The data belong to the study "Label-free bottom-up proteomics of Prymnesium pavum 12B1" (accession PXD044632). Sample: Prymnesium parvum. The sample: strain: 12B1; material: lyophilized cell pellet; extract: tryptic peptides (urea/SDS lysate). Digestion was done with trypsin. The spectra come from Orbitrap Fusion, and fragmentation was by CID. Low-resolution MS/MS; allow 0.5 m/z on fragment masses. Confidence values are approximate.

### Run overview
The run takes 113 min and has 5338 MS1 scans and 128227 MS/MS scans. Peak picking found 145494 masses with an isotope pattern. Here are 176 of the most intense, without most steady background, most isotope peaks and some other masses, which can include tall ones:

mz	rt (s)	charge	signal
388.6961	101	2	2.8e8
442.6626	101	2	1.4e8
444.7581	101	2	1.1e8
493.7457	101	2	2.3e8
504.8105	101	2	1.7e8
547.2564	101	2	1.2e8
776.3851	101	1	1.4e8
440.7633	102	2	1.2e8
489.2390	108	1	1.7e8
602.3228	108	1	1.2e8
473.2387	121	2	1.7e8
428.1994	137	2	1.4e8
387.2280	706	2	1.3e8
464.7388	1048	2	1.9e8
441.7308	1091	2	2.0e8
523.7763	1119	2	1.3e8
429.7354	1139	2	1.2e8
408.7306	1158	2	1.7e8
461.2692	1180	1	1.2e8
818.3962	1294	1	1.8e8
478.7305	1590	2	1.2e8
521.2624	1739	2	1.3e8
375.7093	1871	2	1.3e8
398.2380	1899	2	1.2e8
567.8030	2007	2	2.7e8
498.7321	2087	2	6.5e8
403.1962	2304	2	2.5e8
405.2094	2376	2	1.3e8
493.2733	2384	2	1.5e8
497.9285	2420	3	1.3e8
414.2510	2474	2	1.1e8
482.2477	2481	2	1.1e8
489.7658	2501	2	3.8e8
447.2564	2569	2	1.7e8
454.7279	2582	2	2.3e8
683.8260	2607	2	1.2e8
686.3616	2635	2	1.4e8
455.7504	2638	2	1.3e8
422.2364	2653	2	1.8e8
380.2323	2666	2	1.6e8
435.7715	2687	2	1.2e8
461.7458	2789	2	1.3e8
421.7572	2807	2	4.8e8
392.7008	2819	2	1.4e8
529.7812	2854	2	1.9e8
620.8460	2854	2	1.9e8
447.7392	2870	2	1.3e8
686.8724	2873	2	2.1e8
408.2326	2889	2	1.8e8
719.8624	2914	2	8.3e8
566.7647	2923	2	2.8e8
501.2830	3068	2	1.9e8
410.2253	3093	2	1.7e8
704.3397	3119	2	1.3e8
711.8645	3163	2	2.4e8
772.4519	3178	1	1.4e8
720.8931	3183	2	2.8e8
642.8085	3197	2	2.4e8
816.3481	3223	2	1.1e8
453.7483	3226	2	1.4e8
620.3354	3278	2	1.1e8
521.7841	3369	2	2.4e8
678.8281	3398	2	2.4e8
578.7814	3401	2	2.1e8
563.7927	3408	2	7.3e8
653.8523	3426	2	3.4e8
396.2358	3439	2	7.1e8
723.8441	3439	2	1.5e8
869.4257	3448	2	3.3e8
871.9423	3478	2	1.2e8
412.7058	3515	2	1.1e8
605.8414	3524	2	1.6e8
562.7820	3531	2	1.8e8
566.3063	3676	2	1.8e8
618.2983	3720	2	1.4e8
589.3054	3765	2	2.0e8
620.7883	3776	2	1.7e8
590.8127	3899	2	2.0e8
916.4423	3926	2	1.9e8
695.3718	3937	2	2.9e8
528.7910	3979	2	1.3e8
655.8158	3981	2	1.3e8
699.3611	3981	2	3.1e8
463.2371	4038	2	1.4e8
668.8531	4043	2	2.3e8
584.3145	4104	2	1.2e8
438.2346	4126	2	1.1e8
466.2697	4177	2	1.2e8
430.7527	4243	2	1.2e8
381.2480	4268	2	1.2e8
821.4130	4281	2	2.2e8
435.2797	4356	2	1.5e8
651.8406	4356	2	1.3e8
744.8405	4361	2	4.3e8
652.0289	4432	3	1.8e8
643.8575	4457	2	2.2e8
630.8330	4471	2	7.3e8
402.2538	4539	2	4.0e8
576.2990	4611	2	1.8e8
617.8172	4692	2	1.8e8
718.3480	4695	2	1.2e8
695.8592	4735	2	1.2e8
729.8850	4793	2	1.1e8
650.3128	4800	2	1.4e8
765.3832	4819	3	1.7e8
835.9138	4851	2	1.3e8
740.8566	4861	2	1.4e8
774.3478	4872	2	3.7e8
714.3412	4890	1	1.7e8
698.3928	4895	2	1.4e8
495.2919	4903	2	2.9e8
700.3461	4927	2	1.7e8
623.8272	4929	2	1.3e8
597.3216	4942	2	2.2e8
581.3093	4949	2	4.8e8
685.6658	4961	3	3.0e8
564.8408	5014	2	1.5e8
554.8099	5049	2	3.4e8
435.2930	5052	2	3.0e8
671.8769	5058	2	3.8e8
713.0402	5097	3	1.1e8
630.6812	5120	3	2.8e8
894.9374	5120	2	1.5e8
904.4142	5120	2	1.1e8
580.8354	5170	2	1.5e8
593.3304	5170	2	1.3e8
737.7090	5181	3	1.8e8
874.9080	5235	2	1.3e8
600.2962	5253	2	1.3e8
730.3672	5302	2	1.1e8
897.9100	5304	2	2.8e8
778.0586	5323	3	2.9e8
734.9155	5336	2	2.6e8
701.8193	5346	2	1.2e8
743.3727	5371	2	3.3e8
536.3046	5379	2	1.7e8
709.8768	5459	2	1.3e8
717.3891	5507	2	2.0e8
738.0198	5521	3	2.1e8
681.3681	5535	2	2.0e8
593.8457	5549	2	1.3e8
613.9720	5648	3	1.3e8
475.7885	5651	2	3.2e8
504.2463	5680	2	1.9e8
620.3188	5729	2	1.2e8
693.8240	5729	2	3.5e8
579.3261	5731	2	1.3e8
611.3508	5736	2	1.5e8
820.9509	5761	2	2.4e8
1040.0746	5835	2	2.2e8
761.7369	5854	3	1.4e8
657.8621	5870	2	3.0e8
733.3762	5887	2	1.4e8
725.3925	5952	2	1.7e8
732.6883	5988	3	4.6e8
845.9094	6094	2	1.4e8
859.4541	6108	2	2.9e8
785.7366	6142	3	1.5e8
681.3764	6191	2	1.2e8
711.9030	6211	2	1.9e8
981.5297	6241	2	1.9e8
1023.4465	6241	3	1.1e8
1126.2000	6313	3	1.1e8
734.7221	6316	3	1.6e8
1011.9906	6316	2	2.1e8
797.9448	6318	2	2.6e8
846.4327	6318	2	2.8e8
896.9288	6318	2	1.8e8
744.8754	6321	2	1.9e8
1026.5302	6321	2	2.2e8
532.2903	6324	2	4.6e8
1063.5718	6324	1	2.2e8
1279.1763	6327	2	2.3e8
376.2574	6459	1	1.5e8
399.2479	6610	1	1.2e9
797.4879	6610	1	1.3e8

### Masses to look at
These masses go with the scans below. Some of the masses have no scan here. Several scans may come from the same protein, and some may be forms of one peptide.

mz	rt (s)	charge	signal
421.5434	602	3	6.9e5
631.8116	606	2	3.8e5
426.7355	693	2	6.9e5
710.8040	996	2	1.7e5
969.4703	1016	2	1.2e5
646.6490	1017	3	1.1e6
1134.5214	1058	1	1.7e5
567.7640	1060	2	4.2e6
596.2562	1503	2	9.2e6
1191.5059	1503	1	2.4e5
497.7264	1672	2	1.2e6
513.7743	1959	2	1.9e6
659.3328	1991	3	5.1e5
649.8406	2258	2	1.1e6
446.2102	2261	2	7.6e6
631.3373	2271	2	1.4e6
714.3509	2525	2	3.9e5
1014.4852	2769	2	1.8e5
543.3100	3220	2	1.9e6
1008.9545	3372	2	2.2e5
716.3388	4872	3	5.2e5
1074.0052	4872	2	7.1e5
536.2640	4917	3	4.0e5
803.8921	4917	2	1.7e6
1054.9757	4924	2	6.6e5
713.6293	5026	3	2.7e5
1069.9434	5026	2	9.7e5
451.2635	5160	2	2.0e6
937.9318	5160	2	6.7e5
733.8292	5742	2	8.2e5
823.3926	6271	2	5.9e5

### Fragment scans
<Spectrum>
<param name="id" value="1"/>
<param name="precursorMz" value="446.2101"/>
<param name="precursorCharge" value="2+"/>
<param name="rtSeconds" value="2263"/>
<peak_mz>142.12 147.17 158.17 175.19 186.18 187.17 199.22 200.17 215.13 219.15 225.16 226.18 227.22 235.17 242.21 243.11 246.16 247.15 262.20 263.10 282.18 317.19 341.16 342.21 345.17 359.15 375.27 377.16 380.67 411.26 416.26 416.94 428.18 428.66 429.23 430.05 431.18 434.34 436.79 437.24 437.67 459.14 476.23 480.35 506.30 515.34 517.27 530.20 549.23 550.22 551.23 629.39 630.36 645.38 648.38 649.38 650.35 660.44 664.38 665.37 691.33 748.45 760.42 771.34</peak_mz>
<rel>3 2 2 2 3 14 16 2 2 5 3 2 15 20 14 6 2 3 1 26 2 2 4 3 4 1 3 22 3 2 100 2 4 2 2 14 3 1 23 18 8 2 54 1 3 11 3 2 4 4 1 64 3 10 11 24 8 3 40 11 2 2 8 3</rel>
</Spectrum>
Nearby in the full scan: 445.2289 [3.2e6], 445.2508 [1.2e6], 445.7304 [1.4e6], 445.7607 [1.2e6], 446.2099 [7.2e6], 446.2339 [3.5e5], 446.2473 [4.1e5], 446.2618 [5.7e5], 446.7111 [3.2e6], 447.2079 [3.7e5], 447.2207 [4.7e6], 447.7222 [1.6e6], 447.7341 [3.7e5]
Interpreted peaks: y1-NH3 (158.17), y1 (175.19), a2 (235.17), y2 (262.20), b2 (263.10), b3 (377.16), y4 (416.26), prec-H2O^2 (437.24), b4 (476.23), y5 (515.34), y6 (629.39), y7 (760.42)
Match: MMNVPGSR, probability 99%
From: Uncharacterized protein (AB1Y20_010296, A0AB34K3Z3)

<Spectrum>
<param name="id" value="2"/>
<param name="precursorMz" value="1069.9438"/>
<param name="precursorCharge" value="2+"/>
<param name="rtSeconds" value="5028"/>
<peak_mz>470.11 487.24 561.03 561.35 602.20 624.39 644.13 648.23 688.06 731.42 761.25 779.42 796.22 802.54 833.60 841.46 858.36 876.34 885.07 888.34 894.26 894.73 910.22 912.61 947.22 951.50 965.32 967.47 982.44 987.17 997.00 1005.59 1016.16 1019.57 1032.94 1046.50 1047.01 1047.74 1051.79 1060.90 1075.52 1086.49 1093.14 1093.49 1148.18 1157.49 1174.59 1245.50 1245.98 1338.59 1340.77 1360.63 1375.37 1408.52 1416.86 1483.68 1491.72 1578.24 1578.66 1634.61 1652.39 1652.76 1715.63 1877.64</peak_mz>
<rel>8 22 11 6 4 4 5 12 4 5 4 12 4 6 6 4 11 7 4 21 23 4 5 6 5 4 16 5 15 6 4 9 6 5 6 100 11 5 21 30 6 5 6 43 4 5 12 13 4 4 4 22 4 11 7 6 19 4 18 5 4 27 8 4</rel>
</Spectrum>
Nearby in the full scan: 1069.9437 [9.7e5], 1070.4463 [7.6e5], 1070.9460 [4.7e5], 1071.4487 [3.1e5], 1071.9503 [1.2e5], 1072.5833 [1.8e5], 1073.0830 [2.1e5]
Interpreted peaks: y4 (487.24), b4 (561.03), y5 (602.20), b5 (648.23), y6 (731.42), b6-H2O (761.25), b6 (779.42), y7 (802.54), y15^2 (858.36), b7-H2O (876.34), b7 (894.26), b8-H2O (947.22), b8 (965.32), y17^2 (1005.59), y9 (1046.50), prec-H2O^2 (1060.90), b9-H2O (1075.52), b9 (1093.49), y10-NH3 (1157.49), y10 (1174.59), y11 (1245.50), y12 (1360.63), b12 (1408.52), y13 (1491.72), y14 (1578.66), b14-H2O (1634.61), b14 (1652.76), y15 (1715.63), b16 (1877.64)
Match: [+42.0106]-SYMHSMDAQPFAEDQPSR, probability 99%
From: Golgi apparatus membrane protein TVP23 homolog (AB1Y20_008780, A0AB34IUE5)

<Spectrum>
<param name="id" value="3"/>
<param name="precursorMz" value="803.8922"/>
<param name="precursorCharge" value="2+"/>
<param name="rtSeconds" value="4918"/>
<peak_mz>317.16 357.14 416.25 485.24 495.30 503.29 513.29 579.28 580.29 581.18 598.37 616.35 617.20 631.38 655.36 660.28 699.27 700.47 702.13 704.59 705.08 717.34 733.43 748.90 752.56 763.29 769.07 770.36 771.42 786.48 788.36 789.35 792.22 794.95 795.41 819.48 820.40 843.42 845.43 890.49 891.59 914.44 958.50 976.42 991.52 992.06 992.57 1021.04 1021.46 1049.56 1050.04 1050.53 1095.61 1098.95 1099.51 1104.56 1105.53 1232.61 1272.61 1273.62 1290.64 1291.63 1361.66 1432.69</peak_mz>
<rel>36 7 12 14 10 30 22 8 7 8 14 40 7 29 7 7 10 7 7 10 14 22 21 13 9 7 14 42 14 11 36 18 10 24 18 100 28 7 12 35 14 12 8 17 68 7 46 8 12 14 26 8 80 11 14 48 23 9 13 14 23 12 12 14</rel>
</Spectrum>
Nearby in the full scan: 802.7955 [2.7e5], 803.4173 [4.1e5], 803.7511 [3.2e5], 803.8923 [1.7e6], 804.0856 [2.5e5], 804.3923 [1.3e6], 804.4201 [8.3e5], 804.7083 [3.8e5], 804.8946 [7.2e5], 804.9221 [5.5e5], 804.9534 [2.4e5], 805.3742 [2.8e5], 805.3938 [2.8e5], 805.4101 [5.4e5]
Interpreted peaks: y3 (317.16), b4-H2O (357.14), y4 (416.25), b5-H2O (485.24), y5 or b5 (503.29), b6-H2O (598.37), b6 (616.35), b6 iso1 (617.20), y6 (631.38), y13^2 (660.28), b7-H2O (699.27), b7 (717.34), b8-H2O (770.36), b8-H2O iso1 (771.42), b8 (788.36), b8 iso1 (789.35), prec-H2O^2 (794.95), y8 (819.48), y8 iso1 (820.40), b9 (845.43), y9 (890.49), y9 iso1 (891.59), b10-H2O (958.50), b10 (976.42), y10 (991.52), y11 (1104.56), y11 iso1 (1105.53), y12 (1232.61), b13-H2O (1272.61), b13-NH3 (1273.62), b13 (1290.64), b13 iso1 (1291.63), b14 (1361.66), b15 (1432.69)
Match: DATSQITAGMQSVAAR, probability 99%
From: Golgi apparatus membrane protein TVP23 homolog (AB1Y20_008780, A0AB34IUE5)

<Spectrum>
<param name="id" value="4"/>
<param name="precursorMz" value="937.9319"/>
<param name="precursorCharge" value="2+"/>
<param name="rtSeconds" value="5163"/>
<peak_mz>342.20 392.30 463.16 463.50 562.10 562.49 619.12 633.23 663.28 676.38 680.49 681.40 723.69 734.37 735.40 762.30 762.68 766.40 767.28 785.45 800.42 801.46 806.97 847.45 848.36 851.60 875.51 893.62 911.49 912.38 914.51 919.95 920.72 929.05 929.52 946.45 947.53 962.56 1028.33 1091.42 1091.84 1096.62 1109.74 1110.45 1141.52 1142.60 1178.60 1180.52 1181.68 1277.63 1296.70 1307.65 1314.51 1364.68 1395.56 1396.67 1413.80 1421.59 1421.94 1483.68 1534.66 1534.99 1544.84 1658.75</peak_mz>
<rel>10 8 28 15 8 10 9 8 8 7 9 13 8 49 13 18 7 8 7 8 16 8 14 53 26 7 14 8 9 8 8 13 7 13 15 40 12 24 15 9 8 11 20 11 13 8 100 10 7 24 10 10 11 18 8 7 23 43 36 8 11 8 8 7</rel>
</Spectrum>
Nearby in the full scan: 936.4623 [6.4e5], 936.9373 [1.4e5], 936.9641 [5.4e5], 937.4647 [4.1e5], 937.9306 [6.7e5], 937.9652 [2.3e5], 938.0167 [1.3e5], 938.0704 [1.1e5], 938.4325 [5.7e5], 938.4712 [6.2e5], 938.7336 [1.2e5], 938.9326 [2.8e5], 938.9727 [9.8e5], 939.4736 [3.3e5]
Interpreted peaks: b3 (392.30), b5-H2O (562.10), y5 (619.12), y6 (734.37), y6 iso1 (735.40), b7 (766.40), y14^2 (806.97), y7 (847.45), y7 iso1 (848.36), b8-H2O (911.49), prec-H2O^2 (929.05), y8 (946.45), y8 iso1 (947.53), b9 (1028.33), y9 (1109.74), b10 (1141.52), b10 iso1 (1142.60), y10 (1180.52), y10 iso1 (1181.68), y11-H2O (1277.63), y13 (1483.68)
Match: YVESTDAYVIDTDDLR, probability 99%
From: Uncharacterized protein (AB1Y20_004063, A0AB34J733)

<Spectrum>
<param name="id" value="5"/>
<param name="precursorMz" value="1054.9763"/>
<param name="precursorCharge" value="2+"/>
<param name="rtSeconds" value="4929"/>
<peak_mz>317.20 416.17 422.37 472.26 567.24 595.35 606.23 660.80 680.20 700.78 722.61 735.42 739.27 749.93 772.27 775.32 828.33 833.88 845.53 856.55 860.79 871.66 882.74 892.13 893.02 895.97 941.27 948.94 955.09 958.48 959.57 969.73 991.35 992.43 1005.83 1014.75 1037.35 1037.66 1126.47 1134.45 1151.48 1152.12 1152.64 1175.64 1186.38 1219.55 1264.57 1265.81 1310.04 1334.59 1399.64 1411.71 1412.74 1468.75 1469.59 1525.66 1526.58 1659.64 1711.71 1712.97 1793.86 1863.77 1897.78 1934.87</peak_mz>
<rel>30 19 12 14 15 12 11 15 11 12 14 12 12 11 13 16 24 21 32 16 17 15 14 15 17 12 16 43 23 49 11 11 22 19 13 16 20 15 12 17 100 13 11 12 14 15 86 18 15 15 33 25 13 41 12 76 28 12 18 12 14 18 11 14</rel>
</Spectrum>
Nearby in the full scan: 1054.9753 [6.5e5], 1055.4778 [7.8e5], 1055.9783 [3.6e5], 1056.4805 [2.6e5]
Interpreted peaks: y3 (317.20), y4 (416.17), b6-NH3 (567.24), y7 (775.32), b9-NH3 or y15^2 (828.33), b9 (845.53), y16^2 (856.55), y17^2 (892.13), y18^2 (948.94), b10 (958.48), b10 iso1 (959.57), y9 (991.35), y10-NH3 (1134.45), y10 (1151.48), b12 (1219.55), y11 (1264.57), b13 (1334.59), y12 (1411.71), y12 iso1 (1412.74), y13 (1468.75), y13 iso1 (1469.59), y14 (1525.66), y14 iso1 (1526.58), y16 (1711.71), b18 (1863.77), b19 (1934.87)
Match: VINAGEGGFLC[+57.0215]TDDDEVAAR, probability 99%
From: Uncharacterized protein (AB1Y20_004063, A0AB34J733)

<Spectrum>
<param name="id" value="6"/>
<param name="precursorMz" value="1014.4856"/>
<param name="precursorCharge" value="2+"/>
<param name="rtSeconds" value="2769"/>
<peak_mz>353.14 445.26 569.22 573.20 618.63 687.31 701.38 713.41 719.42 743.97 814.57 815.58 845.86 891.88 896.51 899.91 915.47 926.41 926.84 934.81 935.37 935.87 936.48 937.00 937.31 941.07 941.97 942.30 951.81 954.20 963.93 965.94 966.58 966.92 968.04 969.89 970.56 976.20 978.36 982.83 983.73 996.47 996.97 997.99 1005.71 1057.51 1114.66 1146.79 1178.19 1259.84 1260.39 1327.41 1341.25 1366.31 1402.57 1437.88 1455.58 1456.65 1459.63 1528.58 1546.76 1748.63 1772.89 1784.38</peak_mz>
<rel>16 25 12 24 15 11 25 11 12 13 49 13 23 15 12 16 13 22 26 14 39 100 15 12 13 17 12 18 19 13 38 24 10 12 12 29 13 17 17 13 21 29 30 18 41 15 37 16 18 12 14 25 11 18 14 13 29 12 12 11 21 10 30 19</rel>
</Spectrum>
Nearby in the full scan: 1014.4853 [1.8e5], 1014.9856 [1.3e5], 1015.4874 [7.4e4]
Interpreted peaks: b4 (353.14), y5 (445.26), b6 (569.22), y6 (573.20), y7 (701.38), b8 (713.41), y8 (814.57), y8 iso1 (815.58), y9-NH3 or b11-H2O (896.51), y21^2 (935.87), y22^2 (963.93), y10 (970.56), prec-H2O^2 (1005.71), y11 (1057.51), y12 (1114.66), y16 (1402.57), b17 (1455.58), b17 iso1 (1456.65), y17 (1459.63), y18 (1546.76), y20 (1772.89)
Match: TGPPESGSGGSGSGVLQQGAAAR, probability 99%
From: Apple domain-containing protein (AB1Y20_005108, A0AB34J5B5)

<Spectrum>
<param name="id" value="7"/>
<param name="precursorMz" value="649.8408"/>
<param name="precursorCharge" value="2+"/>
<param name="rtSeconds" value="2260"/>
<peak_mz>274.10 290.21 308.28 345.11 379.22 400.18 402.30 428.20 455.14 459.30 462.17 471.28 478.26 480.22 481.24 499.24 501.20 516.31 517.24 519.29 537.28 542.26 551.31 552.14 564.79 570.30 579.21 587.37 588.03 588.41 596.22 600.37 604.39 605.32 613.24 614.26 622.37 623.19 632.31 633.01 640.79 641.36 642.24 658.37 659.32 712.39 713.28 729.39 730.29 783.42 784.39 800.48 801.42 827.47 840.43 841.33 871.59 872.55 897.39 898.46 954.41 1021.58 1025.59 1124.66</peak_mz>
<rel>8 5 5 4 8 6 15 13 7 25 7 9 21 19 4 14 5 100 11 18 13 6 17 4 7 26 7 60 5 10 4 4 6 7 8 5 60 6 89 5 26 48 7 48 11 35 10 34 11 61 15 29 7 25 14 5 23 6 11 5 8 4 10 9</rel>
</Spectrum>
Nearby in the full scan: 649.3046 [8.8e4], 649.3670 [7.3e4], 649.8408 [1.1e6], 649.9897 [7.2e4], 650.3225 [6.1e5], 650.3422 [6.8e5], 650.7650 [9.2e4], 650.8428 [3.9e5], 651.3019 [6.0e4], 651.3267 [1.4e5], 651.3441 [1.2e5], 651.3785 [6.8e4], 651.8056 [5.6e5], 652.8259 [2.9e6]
Interpreted peaks: y2 (274.10), y3 (345.11), a5 (400.18), y4 (402.30), b5 (428.20), y5 (459.30), a6 (471.28), b6 (499.24), y6 (516.31), y6 iso1 (517.24), a7 (542.26), y14^2 (564.79), b7 (570.30), y7 (587.37), y15^2 (600.37), prec-H2O^2 (640.79), y8 (658.37), y8 iso1 (659.32), b9 (712.39), b9 iso1 (713.28), y9 (729.39), y9 iso1 (730.29), b10 (783.42), b10 iso1 (784.39), y10 (800.48), y10 iso1 (801.42), b11 (840.43), b11 iso1 (841.33), y11 (871.59), y11 iso1 (872.55), b12 (897.39), b12 iso1 (898.46), b13 (954.41), b14 (1025.59), b15 (1124.66)
Match: VAAGEAAAAAGGGAVR, probability 99%
From: GAE domain-containing protein (AB1Y20_019875, A0AB34JS33)

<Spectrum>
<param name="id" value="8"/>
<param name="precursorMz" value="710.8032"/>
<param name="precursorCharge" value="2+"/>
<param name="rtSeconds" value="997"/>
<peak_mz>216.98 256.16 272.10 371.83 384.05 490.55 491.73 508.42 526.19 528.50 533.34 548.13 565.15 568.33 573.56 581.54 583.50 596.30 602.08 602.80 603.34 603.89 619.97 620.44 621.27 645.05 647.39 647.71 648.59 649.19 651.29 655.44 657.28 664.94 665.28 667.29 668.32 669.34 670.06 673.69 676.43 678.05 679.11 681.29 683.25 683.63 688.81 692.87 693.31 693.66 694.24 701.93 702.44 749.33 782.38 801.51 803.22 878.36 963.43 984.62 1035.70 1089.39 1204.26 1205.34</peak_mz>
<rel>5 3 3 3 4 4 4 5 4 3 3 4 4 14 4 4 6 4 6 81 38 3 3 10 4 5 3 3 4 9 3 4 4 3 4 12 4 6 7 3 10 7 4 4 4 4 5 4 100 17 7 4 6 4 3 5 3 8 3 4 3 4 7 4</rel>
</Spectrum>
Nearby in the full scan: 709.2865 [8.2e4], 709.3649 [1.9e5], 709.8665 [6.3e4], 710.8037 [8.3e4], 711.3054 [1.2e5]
Interpreted peaks: b2 (216.98), b5-NH3 (526.19), y5 (533.34), y11^2 (602.80), y6 (620.44), y6 iso1 (621.27), y12^2 (667.29), y7 (749.33), b7 (801.51), y8 (878.36), y10-H2O (1089.39)
Match: SEPTQEESAEGEK, probability 99%
From: PWWP domain-containing protein (AB1Y20_020082, A0AB34JU57)

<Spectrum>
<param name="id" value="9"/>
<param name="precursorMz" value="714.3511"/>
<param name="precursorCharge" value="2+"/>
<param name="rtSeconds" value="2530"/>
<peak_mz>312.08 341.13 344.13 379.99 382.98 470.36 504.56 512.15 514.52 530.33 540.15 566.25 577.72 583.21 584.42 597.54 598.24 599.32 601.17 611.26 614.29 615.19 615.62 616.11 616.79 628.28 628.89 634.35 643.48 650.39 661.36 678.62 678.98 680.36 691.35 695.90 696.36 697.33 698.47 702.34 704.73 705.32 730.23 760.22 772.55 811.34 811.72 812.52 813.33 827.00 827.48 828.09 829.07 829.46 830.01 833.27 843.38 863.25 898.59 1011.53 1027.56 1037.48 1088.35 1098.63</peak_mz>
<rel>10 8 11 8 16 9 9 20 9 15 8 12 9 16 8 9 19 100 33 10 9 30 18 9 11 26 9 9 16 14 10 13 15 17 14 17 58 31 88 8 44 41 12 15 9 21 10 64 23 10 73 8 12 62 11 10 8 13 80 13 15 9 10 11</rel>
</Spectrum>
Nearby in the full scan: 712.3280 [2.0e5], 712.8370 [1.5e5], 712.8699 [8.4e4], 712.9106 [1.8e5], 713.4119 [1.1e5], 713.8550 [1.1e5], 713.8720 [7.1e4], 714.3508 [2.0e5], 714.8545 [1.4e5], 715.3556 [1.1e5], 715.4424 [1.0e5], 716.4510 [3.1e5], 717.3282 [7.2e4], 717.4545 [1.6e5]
Interpreted peaks: b3-H2O (312.08), b5-H2O (512.15), y11^2 (514.52), b5 (530.33), b6-H2O (583.21), y7 (599.32), b6 (601.17), y13^2 (614.29), y8 (698.47), prec-H2O^2 (705.32), b7 (730.23), b8-H2O (811.34), y9 (827.48), b8 (829.46), y10 (898.59), y11 (1027.56), y12 (1098.63)
Match: EAEAEAEVPAAAAAK, probability 99%
From: GAE domain-containing protein (AB1Y20_019875, A0AB34JS33)

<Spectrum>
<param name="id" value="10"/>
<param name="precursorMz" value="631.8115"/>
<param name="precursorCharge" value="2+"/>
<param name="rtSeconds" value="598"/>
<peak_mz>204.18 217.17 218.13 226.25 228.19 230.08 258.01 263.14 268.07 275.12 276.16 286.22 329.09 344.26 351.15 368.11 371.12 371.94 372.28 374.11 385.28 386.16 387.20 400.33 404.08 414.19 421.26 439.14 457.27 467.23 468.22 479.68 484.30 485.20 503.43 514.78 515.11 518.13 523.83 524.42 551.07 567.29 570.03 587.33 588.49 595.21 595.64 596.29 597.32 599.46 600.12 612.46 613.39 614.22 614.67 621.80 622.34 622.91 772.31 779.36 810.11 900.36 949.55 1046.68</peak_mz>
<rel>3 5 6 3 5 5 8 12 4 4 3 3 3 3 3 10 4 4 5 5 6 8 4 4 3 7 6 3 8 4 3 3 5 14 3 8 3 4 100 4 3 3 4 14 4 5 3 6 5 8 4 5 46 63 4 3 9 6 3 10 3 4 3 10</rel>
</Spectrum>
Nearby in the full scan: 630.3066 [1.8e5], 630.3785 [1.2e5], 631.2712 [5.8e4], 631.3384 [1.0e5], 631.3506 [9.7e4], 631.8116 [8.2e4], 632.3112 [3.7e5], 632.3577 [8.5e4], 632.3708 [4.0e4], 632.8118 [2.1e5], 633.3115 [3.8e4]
Interpreted peaks: b2 (217.17), a3 (286.22), b4 (371.12), y3-H2O (386.16), b5 (484.30), y10-H2O^2 (514.78), y10^2 (523.83), b8 (772.31), y7 (779.36), y9 (949.55), y10 (1046.68)
Match: SEPGLSNSSEKK, probability 99%
From: Uncharacterized protein (AB1Y20_010296, A0AB34K3Z3)

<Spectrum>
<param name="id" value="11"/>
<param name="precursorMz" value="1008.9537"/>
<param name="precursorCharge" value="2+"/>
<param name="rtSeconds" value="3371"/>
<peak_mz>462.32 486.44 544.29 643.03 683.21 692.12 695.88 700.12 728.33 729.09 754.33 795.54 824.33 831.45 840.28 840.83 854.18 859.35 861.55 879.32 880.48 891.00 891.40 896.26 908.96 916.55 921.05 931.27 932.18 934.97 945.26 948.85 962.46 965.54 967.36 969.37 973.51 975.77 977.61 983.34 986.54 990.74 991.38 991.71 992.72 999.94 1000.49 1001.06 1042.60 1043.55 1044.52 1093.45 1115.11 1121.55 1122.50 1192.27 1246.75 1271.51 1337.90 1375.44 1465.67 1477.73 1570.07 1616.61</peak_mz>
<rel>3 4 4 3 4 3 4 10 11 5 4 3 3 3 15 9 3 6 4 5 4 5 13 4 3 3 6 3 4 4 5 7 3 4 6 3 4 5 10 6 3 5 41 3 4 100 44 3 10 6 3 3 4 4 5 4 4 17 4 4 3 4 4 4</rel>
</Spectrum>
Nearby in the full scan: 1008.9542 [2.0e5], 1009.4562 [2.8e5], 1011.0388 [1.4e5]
Interpreted peaks: no assignments
Match: unidentified

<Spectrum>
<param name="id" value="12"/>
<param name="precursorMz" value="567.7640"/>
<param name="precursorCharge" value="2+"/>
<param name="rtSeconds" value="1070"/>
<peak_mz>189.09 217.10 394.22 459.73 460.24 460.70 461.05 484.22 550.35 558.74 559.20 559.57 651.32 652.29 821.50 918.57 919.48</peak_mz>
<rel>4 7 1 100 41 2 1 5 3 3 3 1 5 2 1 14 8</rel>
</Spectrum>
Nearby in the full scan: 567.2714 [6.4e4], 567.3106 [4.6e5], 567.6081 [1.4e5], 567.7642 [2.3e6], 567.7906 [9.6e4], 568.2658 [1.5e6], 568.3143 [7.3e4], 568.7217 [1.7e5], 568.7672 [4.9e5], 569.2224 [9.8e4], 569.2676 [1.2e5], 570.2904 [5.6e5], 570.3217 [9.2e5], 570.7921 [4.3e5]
Against scan 10, the neutral mass is about 128.10 Da lighter. Recurring here: that scan's b2 and b5. Moved by the same mass, divided by the ion's charge: scan 10's y7 to 651.32 (y6 here), y10 to 918.57 (y9 here), y10^2 to 459.73 (y9^2 here).
Interpreted peaks: a2 (189.09), b2 (217.10), y9^2 (459.73), b5 (484.22), prec-H2O^2 (558.74), y6 (651.32), y6 iso1 (652.29), y9 (918.57), y9 iso1 (919.48)
Match: SEPGLSNSSEK, probability 90%
From: Uncharacterized protein (AB1Y20_010296, A0AB34K3Z3)

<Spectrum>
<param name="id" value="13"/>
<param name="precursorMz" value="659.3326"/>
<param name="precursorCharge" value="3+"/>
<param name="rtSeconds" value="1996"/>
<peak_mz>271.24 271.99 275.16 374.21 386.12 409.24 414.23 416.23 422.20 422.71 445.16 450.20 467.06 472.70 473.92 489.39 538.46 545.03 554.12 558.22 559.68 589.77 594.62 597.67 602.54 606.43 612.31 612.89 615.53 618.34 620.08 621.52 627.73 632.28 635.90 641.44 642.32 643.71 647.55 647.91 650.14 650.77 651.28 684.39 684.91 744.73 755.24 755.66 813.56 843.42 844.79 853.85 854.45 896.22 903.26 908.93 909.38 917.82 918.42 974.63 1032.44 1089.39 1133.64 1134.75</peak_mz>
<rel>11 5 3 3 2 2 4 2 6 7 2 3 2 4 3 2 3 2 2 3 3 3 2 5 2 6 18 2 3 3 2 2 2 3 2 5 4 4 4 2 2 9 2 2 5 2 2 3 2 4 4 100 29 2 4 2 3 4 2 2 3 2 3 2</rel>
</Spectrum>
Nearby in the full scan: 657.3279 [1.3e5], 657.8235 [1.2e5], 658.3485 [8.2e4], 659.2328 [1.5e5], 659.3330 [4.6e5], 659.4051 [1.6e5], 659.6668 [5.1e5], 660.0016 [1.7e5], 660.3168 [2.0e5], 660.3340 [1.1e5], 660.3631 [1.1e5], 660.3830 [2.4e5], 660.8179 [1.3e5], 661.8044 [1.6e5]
Interpreted peaks: b3 (271.24), b5-NH3 (450.20), b6 (538.46), y19^3 (612.31), y6 (618.34), y16^2 (755.66), y8 (843.42), y18^2 (853.85), b12 (1032.44), b13 (1133.64), b13 iso1 (1134.75)
Match: AAQPVAAGAHASTPQEAAATR, probability 99%
From: Apple domain-containing protein (AB1Y20_005108, A0AB34J5B5)

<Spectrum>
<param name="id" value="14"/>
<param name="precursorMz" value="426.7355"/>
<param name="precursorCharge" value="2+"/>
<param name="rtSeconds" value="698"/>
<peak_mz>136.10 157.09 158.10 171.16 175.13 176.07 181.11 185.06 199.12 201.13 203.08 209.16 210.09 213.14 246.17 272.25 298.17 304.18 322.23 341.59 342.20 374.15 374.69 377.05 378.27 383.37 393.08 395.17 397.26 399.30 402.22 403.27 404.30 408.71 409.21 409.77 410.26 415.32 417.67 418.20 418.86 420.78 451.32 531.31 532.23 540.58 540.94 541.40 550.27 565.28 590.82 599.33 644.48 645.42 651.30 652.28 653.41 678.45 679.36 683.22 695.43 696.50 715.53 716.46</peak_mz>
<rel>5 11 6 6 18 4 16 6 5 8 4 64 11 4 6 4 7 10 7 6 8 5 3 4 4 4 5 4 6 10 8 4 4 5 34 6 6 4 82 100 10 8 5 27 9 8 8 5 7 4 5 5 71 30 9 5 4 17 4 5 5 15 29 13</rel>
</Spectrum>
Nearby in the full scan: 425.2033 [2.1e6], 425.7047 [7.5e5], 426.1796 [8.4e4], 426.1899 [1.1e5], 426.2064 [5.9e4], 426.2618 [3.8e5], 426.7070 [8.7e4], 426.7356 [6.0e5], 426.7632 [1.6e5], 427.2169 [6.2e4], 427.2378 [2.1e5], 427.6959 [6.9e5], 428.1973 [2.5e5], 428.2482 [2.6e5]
Interpreted peaks: y1-H2O (157.09), y1 (175.13), a2 (181.11), b2 (209.16), b3-H2O (304.18), b3 (322.23), y3 (402.22), prec-H2O^2 (418.20), b4 (451.32), y4 (531.31), y4 iso1 (532.23), b5 (550.27), y5 (644.48), y5 iso1 (645.42), b6 (678.45), b6 iso1 (679.36), y6 (715.53), y6 iso1 (716.46)
Match: HALEVQR, probability 98%
From: GAE domain-containing protein (AB1Y20_019875, A0AB34JS33)

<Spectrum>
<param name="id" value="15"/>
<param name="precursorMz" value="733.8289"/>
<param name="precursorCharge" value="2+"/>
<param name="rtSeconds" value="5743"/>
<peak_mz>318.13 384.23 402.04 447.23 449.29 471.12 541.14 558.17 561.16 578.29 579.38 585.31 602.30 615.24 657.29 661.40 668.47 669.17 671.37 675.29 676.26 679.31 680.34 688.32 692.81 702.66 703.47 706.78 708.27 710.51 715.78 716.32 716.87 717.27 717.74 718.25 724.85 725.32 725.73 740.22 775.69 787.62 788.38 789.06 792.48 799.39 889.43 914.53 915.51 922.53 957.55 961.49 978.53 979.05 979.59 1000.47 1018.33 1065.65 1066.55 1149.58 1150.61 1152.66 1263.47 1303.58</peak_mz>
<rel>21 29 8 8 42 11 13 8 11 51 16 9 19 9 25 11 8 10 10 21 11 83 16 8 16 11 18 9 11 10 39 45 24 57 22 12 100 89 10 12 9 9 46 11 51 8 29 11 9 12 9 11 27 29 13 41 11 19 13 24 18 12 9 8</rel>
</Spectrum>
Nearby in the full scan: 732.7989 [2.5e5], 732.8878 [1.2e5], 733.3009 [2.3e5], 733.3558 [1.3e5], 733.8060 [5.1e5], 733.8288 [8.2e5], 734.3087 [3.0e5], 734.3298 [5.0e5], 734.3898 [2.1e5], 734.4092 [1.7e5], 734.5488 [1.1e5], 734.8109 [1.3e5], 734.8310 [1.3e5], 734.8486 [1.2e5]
Interpreted peaks: y3 (318.13), b4-H2O (384.23), b4 (402.04), y4 (449.29), b5-H2O (471.12), y5 (578.29), y5 iso1 (579.38), b6-H2O (657.29), y12-H2O^2 (668.47), b6 (675.29), b6 iso1 (676.26), y6 (679.31), y6 iso1 (680.34), prec-H2O^2 (724.85), b7 (788.38), y7 (792.48), b8 (889.43), y8-NH3 (961.49), y8 (978.53), b9-H2O (1000.47), y9 (1065.65), y9 iso1 (1066.55), b10 (1149.58), b10 iso1 (1150.61), y10 (1152.66), b11 (1263.47), b12-NH3 (1303.58)
Match: [+42.0106]-ANSSSWLTEMNGK, probability 99%
From: Glycolipid transfer protein domain-containing protein (AB1Y20_009221, A0AB34K0U5)

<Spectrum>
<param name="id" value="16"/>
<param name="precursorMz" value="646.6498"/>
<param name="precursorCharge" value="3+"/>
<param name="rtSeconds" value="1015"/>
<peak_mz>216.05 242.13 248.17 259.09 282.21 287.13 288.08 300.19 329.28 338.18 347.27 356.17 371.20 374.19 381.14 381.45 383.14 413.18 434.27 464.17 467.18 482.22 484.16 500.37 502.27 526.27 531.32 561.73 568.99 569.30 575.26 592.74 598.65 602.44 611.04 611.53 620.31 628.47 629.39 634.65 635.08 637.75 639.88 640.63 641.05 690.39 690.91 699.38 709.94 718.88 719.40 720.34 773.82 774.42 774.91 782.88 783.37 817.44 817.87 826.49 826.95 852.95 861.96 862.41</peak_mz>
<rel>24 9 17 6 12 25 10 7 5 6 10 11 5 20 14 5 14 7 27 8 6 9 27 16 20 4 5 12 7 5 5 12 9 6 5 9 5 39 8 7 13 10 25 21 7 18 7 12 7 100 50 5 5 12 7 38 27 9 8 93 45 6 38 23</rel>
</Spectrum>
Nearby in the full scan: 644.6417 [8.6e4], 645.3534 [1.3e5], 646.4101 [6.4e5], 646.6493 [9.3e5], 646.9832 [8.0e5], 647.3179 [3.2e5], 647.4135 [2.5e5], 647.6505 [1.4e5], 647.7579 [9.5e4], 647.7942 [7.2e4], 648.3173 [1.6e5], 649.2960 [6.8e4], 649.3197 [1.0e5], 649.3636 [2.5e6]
Interpreted peaks: b3 (216.05), a4 (259.09), b4 (287.13), b5-H2O (356.17), b5 (374.19), b6-H2O (484.16), b6 (502.27), y11^2 (526.27), y5 (531.32), y12^2 (561.73), y13^2 or b15-H2O^2 (611.53), b15^2 (620.31), y14^2 (639.88), y15^2 (690.39), y7 (699.38), y16^2 (718.88), y17^2 (782.88), y18-H2O^2 (817.44), y18^2 (826.49), y19^2 (861.96)
Match: SGAASQGTGVAGASHPAQQGAK, probability 99%
From: Apple domain-containing protein (AB1Y20_005108, A0AB34J5B5)

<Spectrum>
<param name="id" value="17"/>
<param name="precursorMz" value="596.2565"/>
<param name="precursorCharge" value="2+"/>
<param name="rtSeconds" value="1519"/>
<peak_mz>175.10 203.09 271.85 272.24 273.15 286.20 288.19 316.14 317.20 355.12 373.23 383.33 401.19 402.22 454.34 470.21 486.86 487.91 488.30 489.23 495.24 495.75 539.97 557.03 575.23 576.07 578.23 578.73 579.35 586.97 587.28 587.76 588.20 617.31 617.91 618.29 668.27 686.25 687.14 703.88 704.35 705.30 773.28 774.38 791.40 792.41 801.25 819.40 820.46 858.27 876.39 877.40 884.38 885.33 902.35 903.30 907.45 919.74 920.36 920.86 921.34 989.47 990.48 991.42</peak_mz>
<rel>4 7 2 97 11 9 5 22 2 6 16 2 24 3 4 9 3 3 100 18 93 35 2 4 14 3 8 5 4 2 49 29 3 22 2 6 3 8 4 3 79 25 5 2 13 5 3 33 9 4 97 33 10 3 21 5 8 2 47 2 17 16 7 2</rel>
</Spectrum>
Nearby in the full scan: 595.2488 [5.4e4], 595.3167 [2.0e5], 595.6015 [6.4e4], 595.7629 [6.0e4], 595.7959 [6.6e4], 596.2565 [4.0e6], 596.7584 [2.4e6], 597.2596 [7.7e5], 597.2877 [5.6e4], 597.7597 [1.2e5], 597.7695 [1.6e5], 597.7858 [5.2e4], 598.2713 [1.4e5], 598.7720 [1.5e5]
Interpreted peaks: b2 (203.09), y2 (272.24), a3 (288.19), b3 (316.14), b4-H2O (355.12), b4 (373.23), y3-H2O (383.33), y3 (401.19), y3 iso1 (402.22), b5-H2O (470.21), y4 (488.30), y4 iso1 (489.23), y9^2 (495.24), b6 (575.23), b6 iso1 (576.07), prec-H2O^2 (587.28), y5 (617.31), b7-H2O (686.25), b7-H2O iso1 (687.14), y6 (704.35), y6 iso1 (705.30), b8-H2O (773.28), b8-H2O iso1 (774.38), b8 (791.40), b8 iso1 (792.41), y7 (819.40), y7 iso1 (820.46), y8 (876.39), y8 iso1 (877.40), b9-H2O (902.35), b9-H2O iso1 (903.30), b9 (920.36), y9 (989.47), y9 iso1 (990.48)
Match: SDLGDSESEPR, probability 99%
From: Uncharacterized protein (AB1Y20_010296, A0AB34K3Z3)

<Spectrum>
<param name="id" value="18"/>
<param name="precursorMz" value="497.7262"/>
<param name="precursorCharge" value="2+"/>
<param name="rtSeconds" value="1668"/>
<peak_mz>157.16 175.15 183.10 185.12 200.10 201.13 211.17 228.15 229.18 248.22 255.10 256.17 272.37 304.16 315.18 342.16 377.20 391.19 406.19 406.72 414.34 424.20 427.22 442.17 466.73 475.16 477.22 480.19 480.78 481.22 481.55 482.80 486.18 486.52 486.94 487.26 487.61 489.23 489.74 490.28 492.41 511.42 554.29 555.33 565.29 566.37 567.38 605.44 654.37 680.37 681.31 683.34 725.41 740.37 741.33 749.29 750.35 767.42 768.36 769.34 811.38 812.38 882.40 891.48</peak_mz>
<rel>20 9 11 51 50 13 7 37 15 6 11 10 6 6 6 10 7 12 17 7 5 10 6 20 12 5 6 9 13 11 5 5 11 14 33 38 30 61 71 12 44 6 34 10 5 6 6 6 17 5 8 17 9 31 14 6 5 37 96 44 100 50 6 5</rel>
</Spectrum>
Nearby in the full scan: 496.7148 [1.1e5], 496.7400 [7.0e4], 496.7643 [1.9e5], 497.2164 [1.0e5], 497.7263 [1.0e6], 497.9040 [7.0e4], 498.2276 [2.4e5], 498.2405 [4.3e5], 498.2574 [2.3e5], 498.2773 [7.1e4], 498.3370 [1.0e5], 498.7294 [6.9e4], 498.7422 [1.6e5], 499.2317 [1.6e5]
Interpreted peaks: a2 (200.10), b2-NH3 (211.17), b2 (228.15), y2 (248.22), b3 (315.18), y3 (377.20), b5 (487.26), y5 (565.29), y6 (680.37), y7-H2O (749.29), y7 (767.42)
Match: NLSDGMETK, probability 99%
From: Glycolipid transfer protein domain-containing protein (AB1Y20_009221, A0AB34K0U5)

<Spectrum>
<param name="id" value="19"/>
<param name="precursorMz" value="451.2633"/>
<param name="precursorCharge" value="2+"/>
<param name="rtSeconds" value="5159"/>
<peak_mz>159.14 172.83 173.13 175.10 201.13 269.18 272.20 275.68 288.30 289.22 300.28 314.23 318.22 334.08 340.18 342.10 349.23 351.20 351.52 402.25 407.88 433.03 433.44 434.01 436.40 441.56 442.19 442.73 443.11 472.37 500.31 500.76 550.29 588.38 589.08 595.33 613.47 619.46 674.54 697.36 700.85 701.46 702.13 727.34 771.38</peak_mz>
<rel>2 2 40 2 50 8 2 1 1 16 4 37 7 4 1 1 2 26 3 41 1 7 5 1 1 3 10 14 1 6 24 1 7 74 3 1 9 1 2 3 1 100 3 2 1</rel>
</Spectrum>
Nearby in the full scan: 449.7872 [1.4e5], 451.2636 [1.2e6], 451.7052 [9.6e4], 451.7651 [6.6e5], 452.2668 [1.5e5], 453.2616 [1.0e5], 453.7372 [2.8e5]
Interpreted peaks: a2 (173.13), y1 (175.10), b2 (201.13), y2 (289.22), b3 (314.23), y5^2 (351.20), y3 (402.25), prec-H2O^2 (442.19), a4 (472.37), b4 (500.31), y4 (588.38), b5 (613.47), y5 (701.46)
Match: SLLWLNR, probability 95%
From: Glycolipid transfer protein domain-containing protein (AB1Y20_009221, A0AB34K0U5)

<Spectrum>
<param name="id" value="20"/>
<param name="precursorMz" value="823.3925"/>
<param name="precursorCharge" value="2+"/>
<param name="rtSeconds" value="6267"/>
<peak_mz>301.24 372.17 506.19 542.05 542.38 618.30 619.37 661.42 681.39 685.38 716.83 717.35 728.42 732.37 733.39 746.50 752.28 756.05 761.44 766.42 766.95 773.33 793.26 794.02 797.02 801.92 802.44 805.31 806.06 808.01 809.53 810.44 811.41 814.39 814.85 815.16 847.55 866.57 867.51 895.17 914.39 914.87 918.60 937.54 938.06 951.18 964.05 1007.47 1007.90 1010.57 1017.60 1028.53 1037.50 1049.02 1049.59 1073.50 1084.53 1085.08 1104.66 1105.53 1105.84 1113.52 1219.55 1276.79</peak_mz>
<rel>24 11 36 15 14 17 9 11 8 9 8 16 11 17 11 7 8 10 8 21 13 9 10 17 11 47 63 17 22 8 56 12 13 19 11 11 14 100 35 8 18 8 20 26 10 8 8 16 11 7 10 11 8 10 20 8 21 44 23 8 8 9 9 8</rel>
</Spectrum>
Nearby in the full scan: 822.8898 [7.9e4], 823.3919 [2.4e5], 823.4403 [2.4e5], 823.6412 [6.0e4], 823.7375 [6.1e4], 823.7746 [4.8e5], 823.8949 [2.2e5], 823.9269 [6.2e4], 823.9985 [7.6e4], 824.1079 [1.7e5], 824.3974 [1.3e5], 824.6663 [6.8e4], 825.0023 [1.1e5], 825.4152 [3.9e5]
Interpreted peaks: y4 (506.19), b7 (542.05), b9 (728.42), y6 (732.37), prec-H2O^2 (814.39), y7 (847.55), b11 (914.39), y8 (918.60), b12-NH3 (1010.57), y10 (1104.66), y10 iso1 (1105.53)
Match: PADGSGGGEADLLSMLR, probability 85%; or PAGGSGDGEADLLSMLR, probability 5%
More than one peptide fits the precursor and some of the fragments.

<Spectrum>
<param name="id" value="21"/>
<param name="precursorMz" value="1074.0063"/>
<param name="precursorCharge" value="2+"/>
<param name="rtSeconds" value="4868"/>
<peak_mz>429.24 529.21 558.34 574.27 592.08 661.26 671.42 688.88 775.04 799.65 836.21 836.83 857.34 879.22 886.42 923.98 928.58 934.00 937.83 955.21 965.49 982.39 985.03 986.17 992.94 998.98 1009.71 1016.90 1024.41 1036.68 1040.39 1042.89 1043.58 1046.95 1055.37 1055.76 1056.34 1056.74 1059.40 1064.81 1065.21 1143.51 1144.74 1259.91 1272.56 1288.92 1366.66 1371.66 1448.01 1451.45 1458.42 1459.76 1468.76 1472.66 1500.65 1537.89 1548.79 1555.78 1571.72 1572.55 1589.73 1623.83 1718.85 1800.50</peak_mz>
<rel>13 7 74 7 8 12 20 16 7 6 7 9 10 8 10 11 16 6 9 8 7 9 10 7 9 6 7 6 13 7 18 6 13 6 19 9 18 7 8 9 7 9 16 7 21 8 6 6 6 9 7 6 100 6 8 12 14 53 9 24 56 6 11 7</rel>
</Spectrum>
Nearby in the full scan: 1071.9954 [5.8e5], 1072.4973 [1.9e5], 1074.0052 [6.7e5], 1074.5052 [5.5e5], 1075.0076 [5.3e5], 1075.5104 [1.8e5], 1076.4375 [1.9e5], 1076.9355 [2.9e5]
Interpreted peaks: b3 (429.24), y5 (558.34), b4-H2O (574.27), b5-H2O (661.26), y6 (671.42), y7 (799.65), b7-H2O (857.34), y16^2 (923.98), y8 (928.58), y9 (1043.58), prec-H2O^2 (1064.81), y10 (1144.74), y11 (1272.56), y12 (1371.66), b12-NH3 (1459.76), y13 (1468.76), y14-H2O (1537.89), y14 (1555.78), b13-H2O (1571.72), b13 (1589.73), y15 (1718.85)
Match: NWQYSPVQTDEQLPNTAR, probability 99%
From: Uncharacterized protein (AB1Y20_004063, A0AB34J733)

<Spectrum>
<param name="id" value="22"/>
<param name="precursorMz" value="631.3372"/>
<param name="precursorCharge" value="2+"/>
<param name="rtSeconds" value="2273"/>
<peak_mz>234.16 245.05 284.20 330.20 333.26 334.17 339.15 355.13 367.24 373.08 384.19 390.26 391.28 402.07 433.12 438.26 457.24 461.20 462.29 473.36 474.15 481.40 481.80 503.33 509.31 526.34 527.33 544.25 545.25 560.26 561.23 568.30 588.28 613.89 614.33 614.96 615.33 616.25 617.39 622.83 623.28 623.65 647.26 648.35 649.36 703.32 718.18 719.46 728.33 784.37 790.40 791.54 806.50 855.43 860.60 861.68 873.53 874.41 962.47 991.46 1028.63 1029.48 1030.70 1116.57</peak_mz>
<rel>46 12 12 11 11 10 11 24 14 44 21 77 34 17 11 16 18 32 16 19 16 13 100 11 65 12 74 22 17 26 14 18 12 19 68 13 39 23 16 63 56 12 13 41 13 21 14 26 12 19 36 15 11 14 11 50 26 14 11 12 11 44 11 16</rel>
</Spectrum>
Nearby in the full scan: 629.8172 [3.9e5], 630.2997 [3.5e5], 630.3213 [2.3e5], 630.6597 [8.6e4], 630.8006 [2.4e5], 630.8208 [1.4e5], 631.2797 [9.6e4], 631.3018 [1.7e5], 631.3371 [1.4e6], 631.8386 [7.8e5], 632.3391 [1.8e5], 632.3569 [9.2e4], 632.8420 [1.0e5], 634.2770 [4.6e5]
Interpreted peaks: y2 (234.16), y3 (333.26), b5-H2O (384.19), y4 (390.26), b5 (402.07), y5 (461.20), b6 (473.36), b7-H2O (526.34), b7 (544.25), y6 or y13^2 (560.26), prec-NH3^2 (623.28), y7 (647.26), y10 (860.60), b13 (1028.63)
Match: AATSAAAASVAGVSK, probability 99%
From: Apple domain-containing protein (AB1Y20_005108, A0AB34J5B5)

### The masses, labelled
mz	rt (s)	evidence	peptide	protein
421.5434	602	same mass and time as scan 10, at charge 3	SEPGLSNSSEKK	Uncharacterized protein (A0AB34K3Z3)
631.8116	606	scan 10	SEPGLSNSSEKK	Uncharacterized protein (A0AB34K3Z3)
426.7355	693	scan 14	HALEVQR	GAE domain-containing protein (A0AB34JS33)
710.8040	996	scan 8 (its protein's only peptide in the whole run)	SEPTQEESAEGEK	PWWP domain-containing protein (A0AB34JU57) (rests on one peptide)
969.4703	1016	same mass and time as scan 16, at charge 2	SGAASQGTGVAGASHPAQQGAK	Apple domain-containing protein (A0AB34J5B5)
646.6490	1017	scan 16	SGAASQGTGVAGASHPAQQGAK	Apple domain-containing protein (A0AB34J5B5)
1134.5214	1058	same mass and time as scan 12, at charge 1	SEPGLSNSSEK	Uncharacterized protein (A0AB34K3Z3)
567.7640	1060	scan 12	SEPGLSNSSEK	Uncharacterized protein (A0AB34K3Z3)
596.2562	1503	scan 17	SDLGDSESEPR	Uncharacterized protein (A0AB34K3Z3)
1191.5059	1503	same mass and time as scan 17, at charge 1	SDLGDSESEPR	Uncharacterized protein (A0AB34K3Z3)
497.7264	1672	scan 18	NLSDGMETK	Glycolipid transfer protein domain-containing protein (A0AB34K0U5)
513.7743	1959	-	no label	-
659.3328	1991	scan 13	AAQPVAAGAHASTPQEAAATR	Apple domain-containing protein (A0AB34J5B5)
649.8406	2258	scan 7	VAAGEAAAAAGGGAVR	GAE domain-containing protein (A0AB34JS33)
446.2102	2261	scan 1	MMNVPGSR	Uncharacterized protein (A0AB34K3Z3)
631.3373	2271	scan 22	AATSAAAASVAGVSK	Apple domain-containing protein (A0AB34J5B5)
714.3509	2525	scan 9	EAEAEAEVPAAAAAK	GAE domain-containing protein (A0AB34JS33)
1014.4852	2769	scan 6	TGPPESGSGGSGSGVLQQGAAAR	Apple domain-containing protein (A0AB34J5B5)
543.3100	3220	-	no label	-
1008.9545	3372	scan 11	no label	-
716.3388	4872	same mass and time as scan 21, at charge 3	NWQYSPVQTDEQLPNTAR	Uncharacterized protein (A0AB34J733)
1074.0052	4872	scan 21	NWQYSPVQTDEQLPNTAR	Uncharacterized protein (A0AB34J733)
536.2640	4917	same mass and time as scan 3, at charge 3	DATSQITAGMQSVAAR	Golgi apparatus membrane protein TVP23 homolog (A0AB34IUE5)
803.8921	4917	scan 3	DATSQITAGMQSVAAR	Golgi apparatus membrane protein TVP23 homolog (A0AB34IUE5)
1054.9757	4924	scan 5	VINAGEGGFLC[+57.0215]TDDDEVAAR	Uncharacterized protein (A0AB34J733)
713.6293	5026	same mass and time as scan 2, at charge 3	[+42.0106]-SYMHSMDAQPFAEDQPSR	Golgi apparatus membrane protein TVP23 homolog (A0AB34IUE5)
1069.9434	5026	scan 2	[+42.0106]-SYMHSMDAQPFAEDQPSR	Golgi apparatus membrane protein TVP23 homolog (A0AB34IUE5)
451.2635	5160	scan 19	SLLWLNR	Glycolipid transfer protein domain-containing protein (A0AB34K0U5)
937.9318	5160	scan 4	YVESTDAYVIDTDDLR	Uncharacterized protein (A0AB34J733)
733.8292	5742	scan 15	[+42.0106]-ANSSSWLTEMNGK	Glycolipid transfer protein domain-containing protein (A0AB34K0U5)
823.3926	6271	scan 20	PADGSGGGEADLLSMLR	-

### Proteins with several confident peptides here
- Scans 1, 10, 12 and 17: 4 peptides of Uncharacterized protein (AB1Y20_010296, A0AB34K3Z3). These scans cover residues 135-145 and 191-210 of its 213 residues.
- Scans 2 and 3: 2 peptides of Golgi apparatus membrane protein TVP23 homolog (AB1Y20_008780, A0AB34IUE5). These scans cover residues 2-19 and 171-186 of its 208 residues.
- Scans 4, 5 and 21: 3 peptides of Uncharacterized protein (AB1Y20_004063, A0AB34J733). These scans cover residues 354-369, 438-457 and 590-607 of its 643 residues.
- Scans 6, 13, 16 and 22: 4 peptides of Apple domain-containing protein (AB1Y20_005108, A0AB34J5B5). These scans cover residues 757-778, 796-818, 824-844 and 938-952 of its 1007 residues.
- Scans 7, 9 and 14: 3 peptides of GAE domain-containing protein (AB1Y20_019875, A0AB34JS33). These scans cover residues 106-120, 298-304 and 315-330 of its 890 residues.
- Scans 15, 18 and 19: 3 peptides of Glycolipid transfer protein domain-containing protein (AB1Y20_009221, A0AB34K0U5). These scans cover residues 2-14, 105-111 and 122-130 of its 210 residues.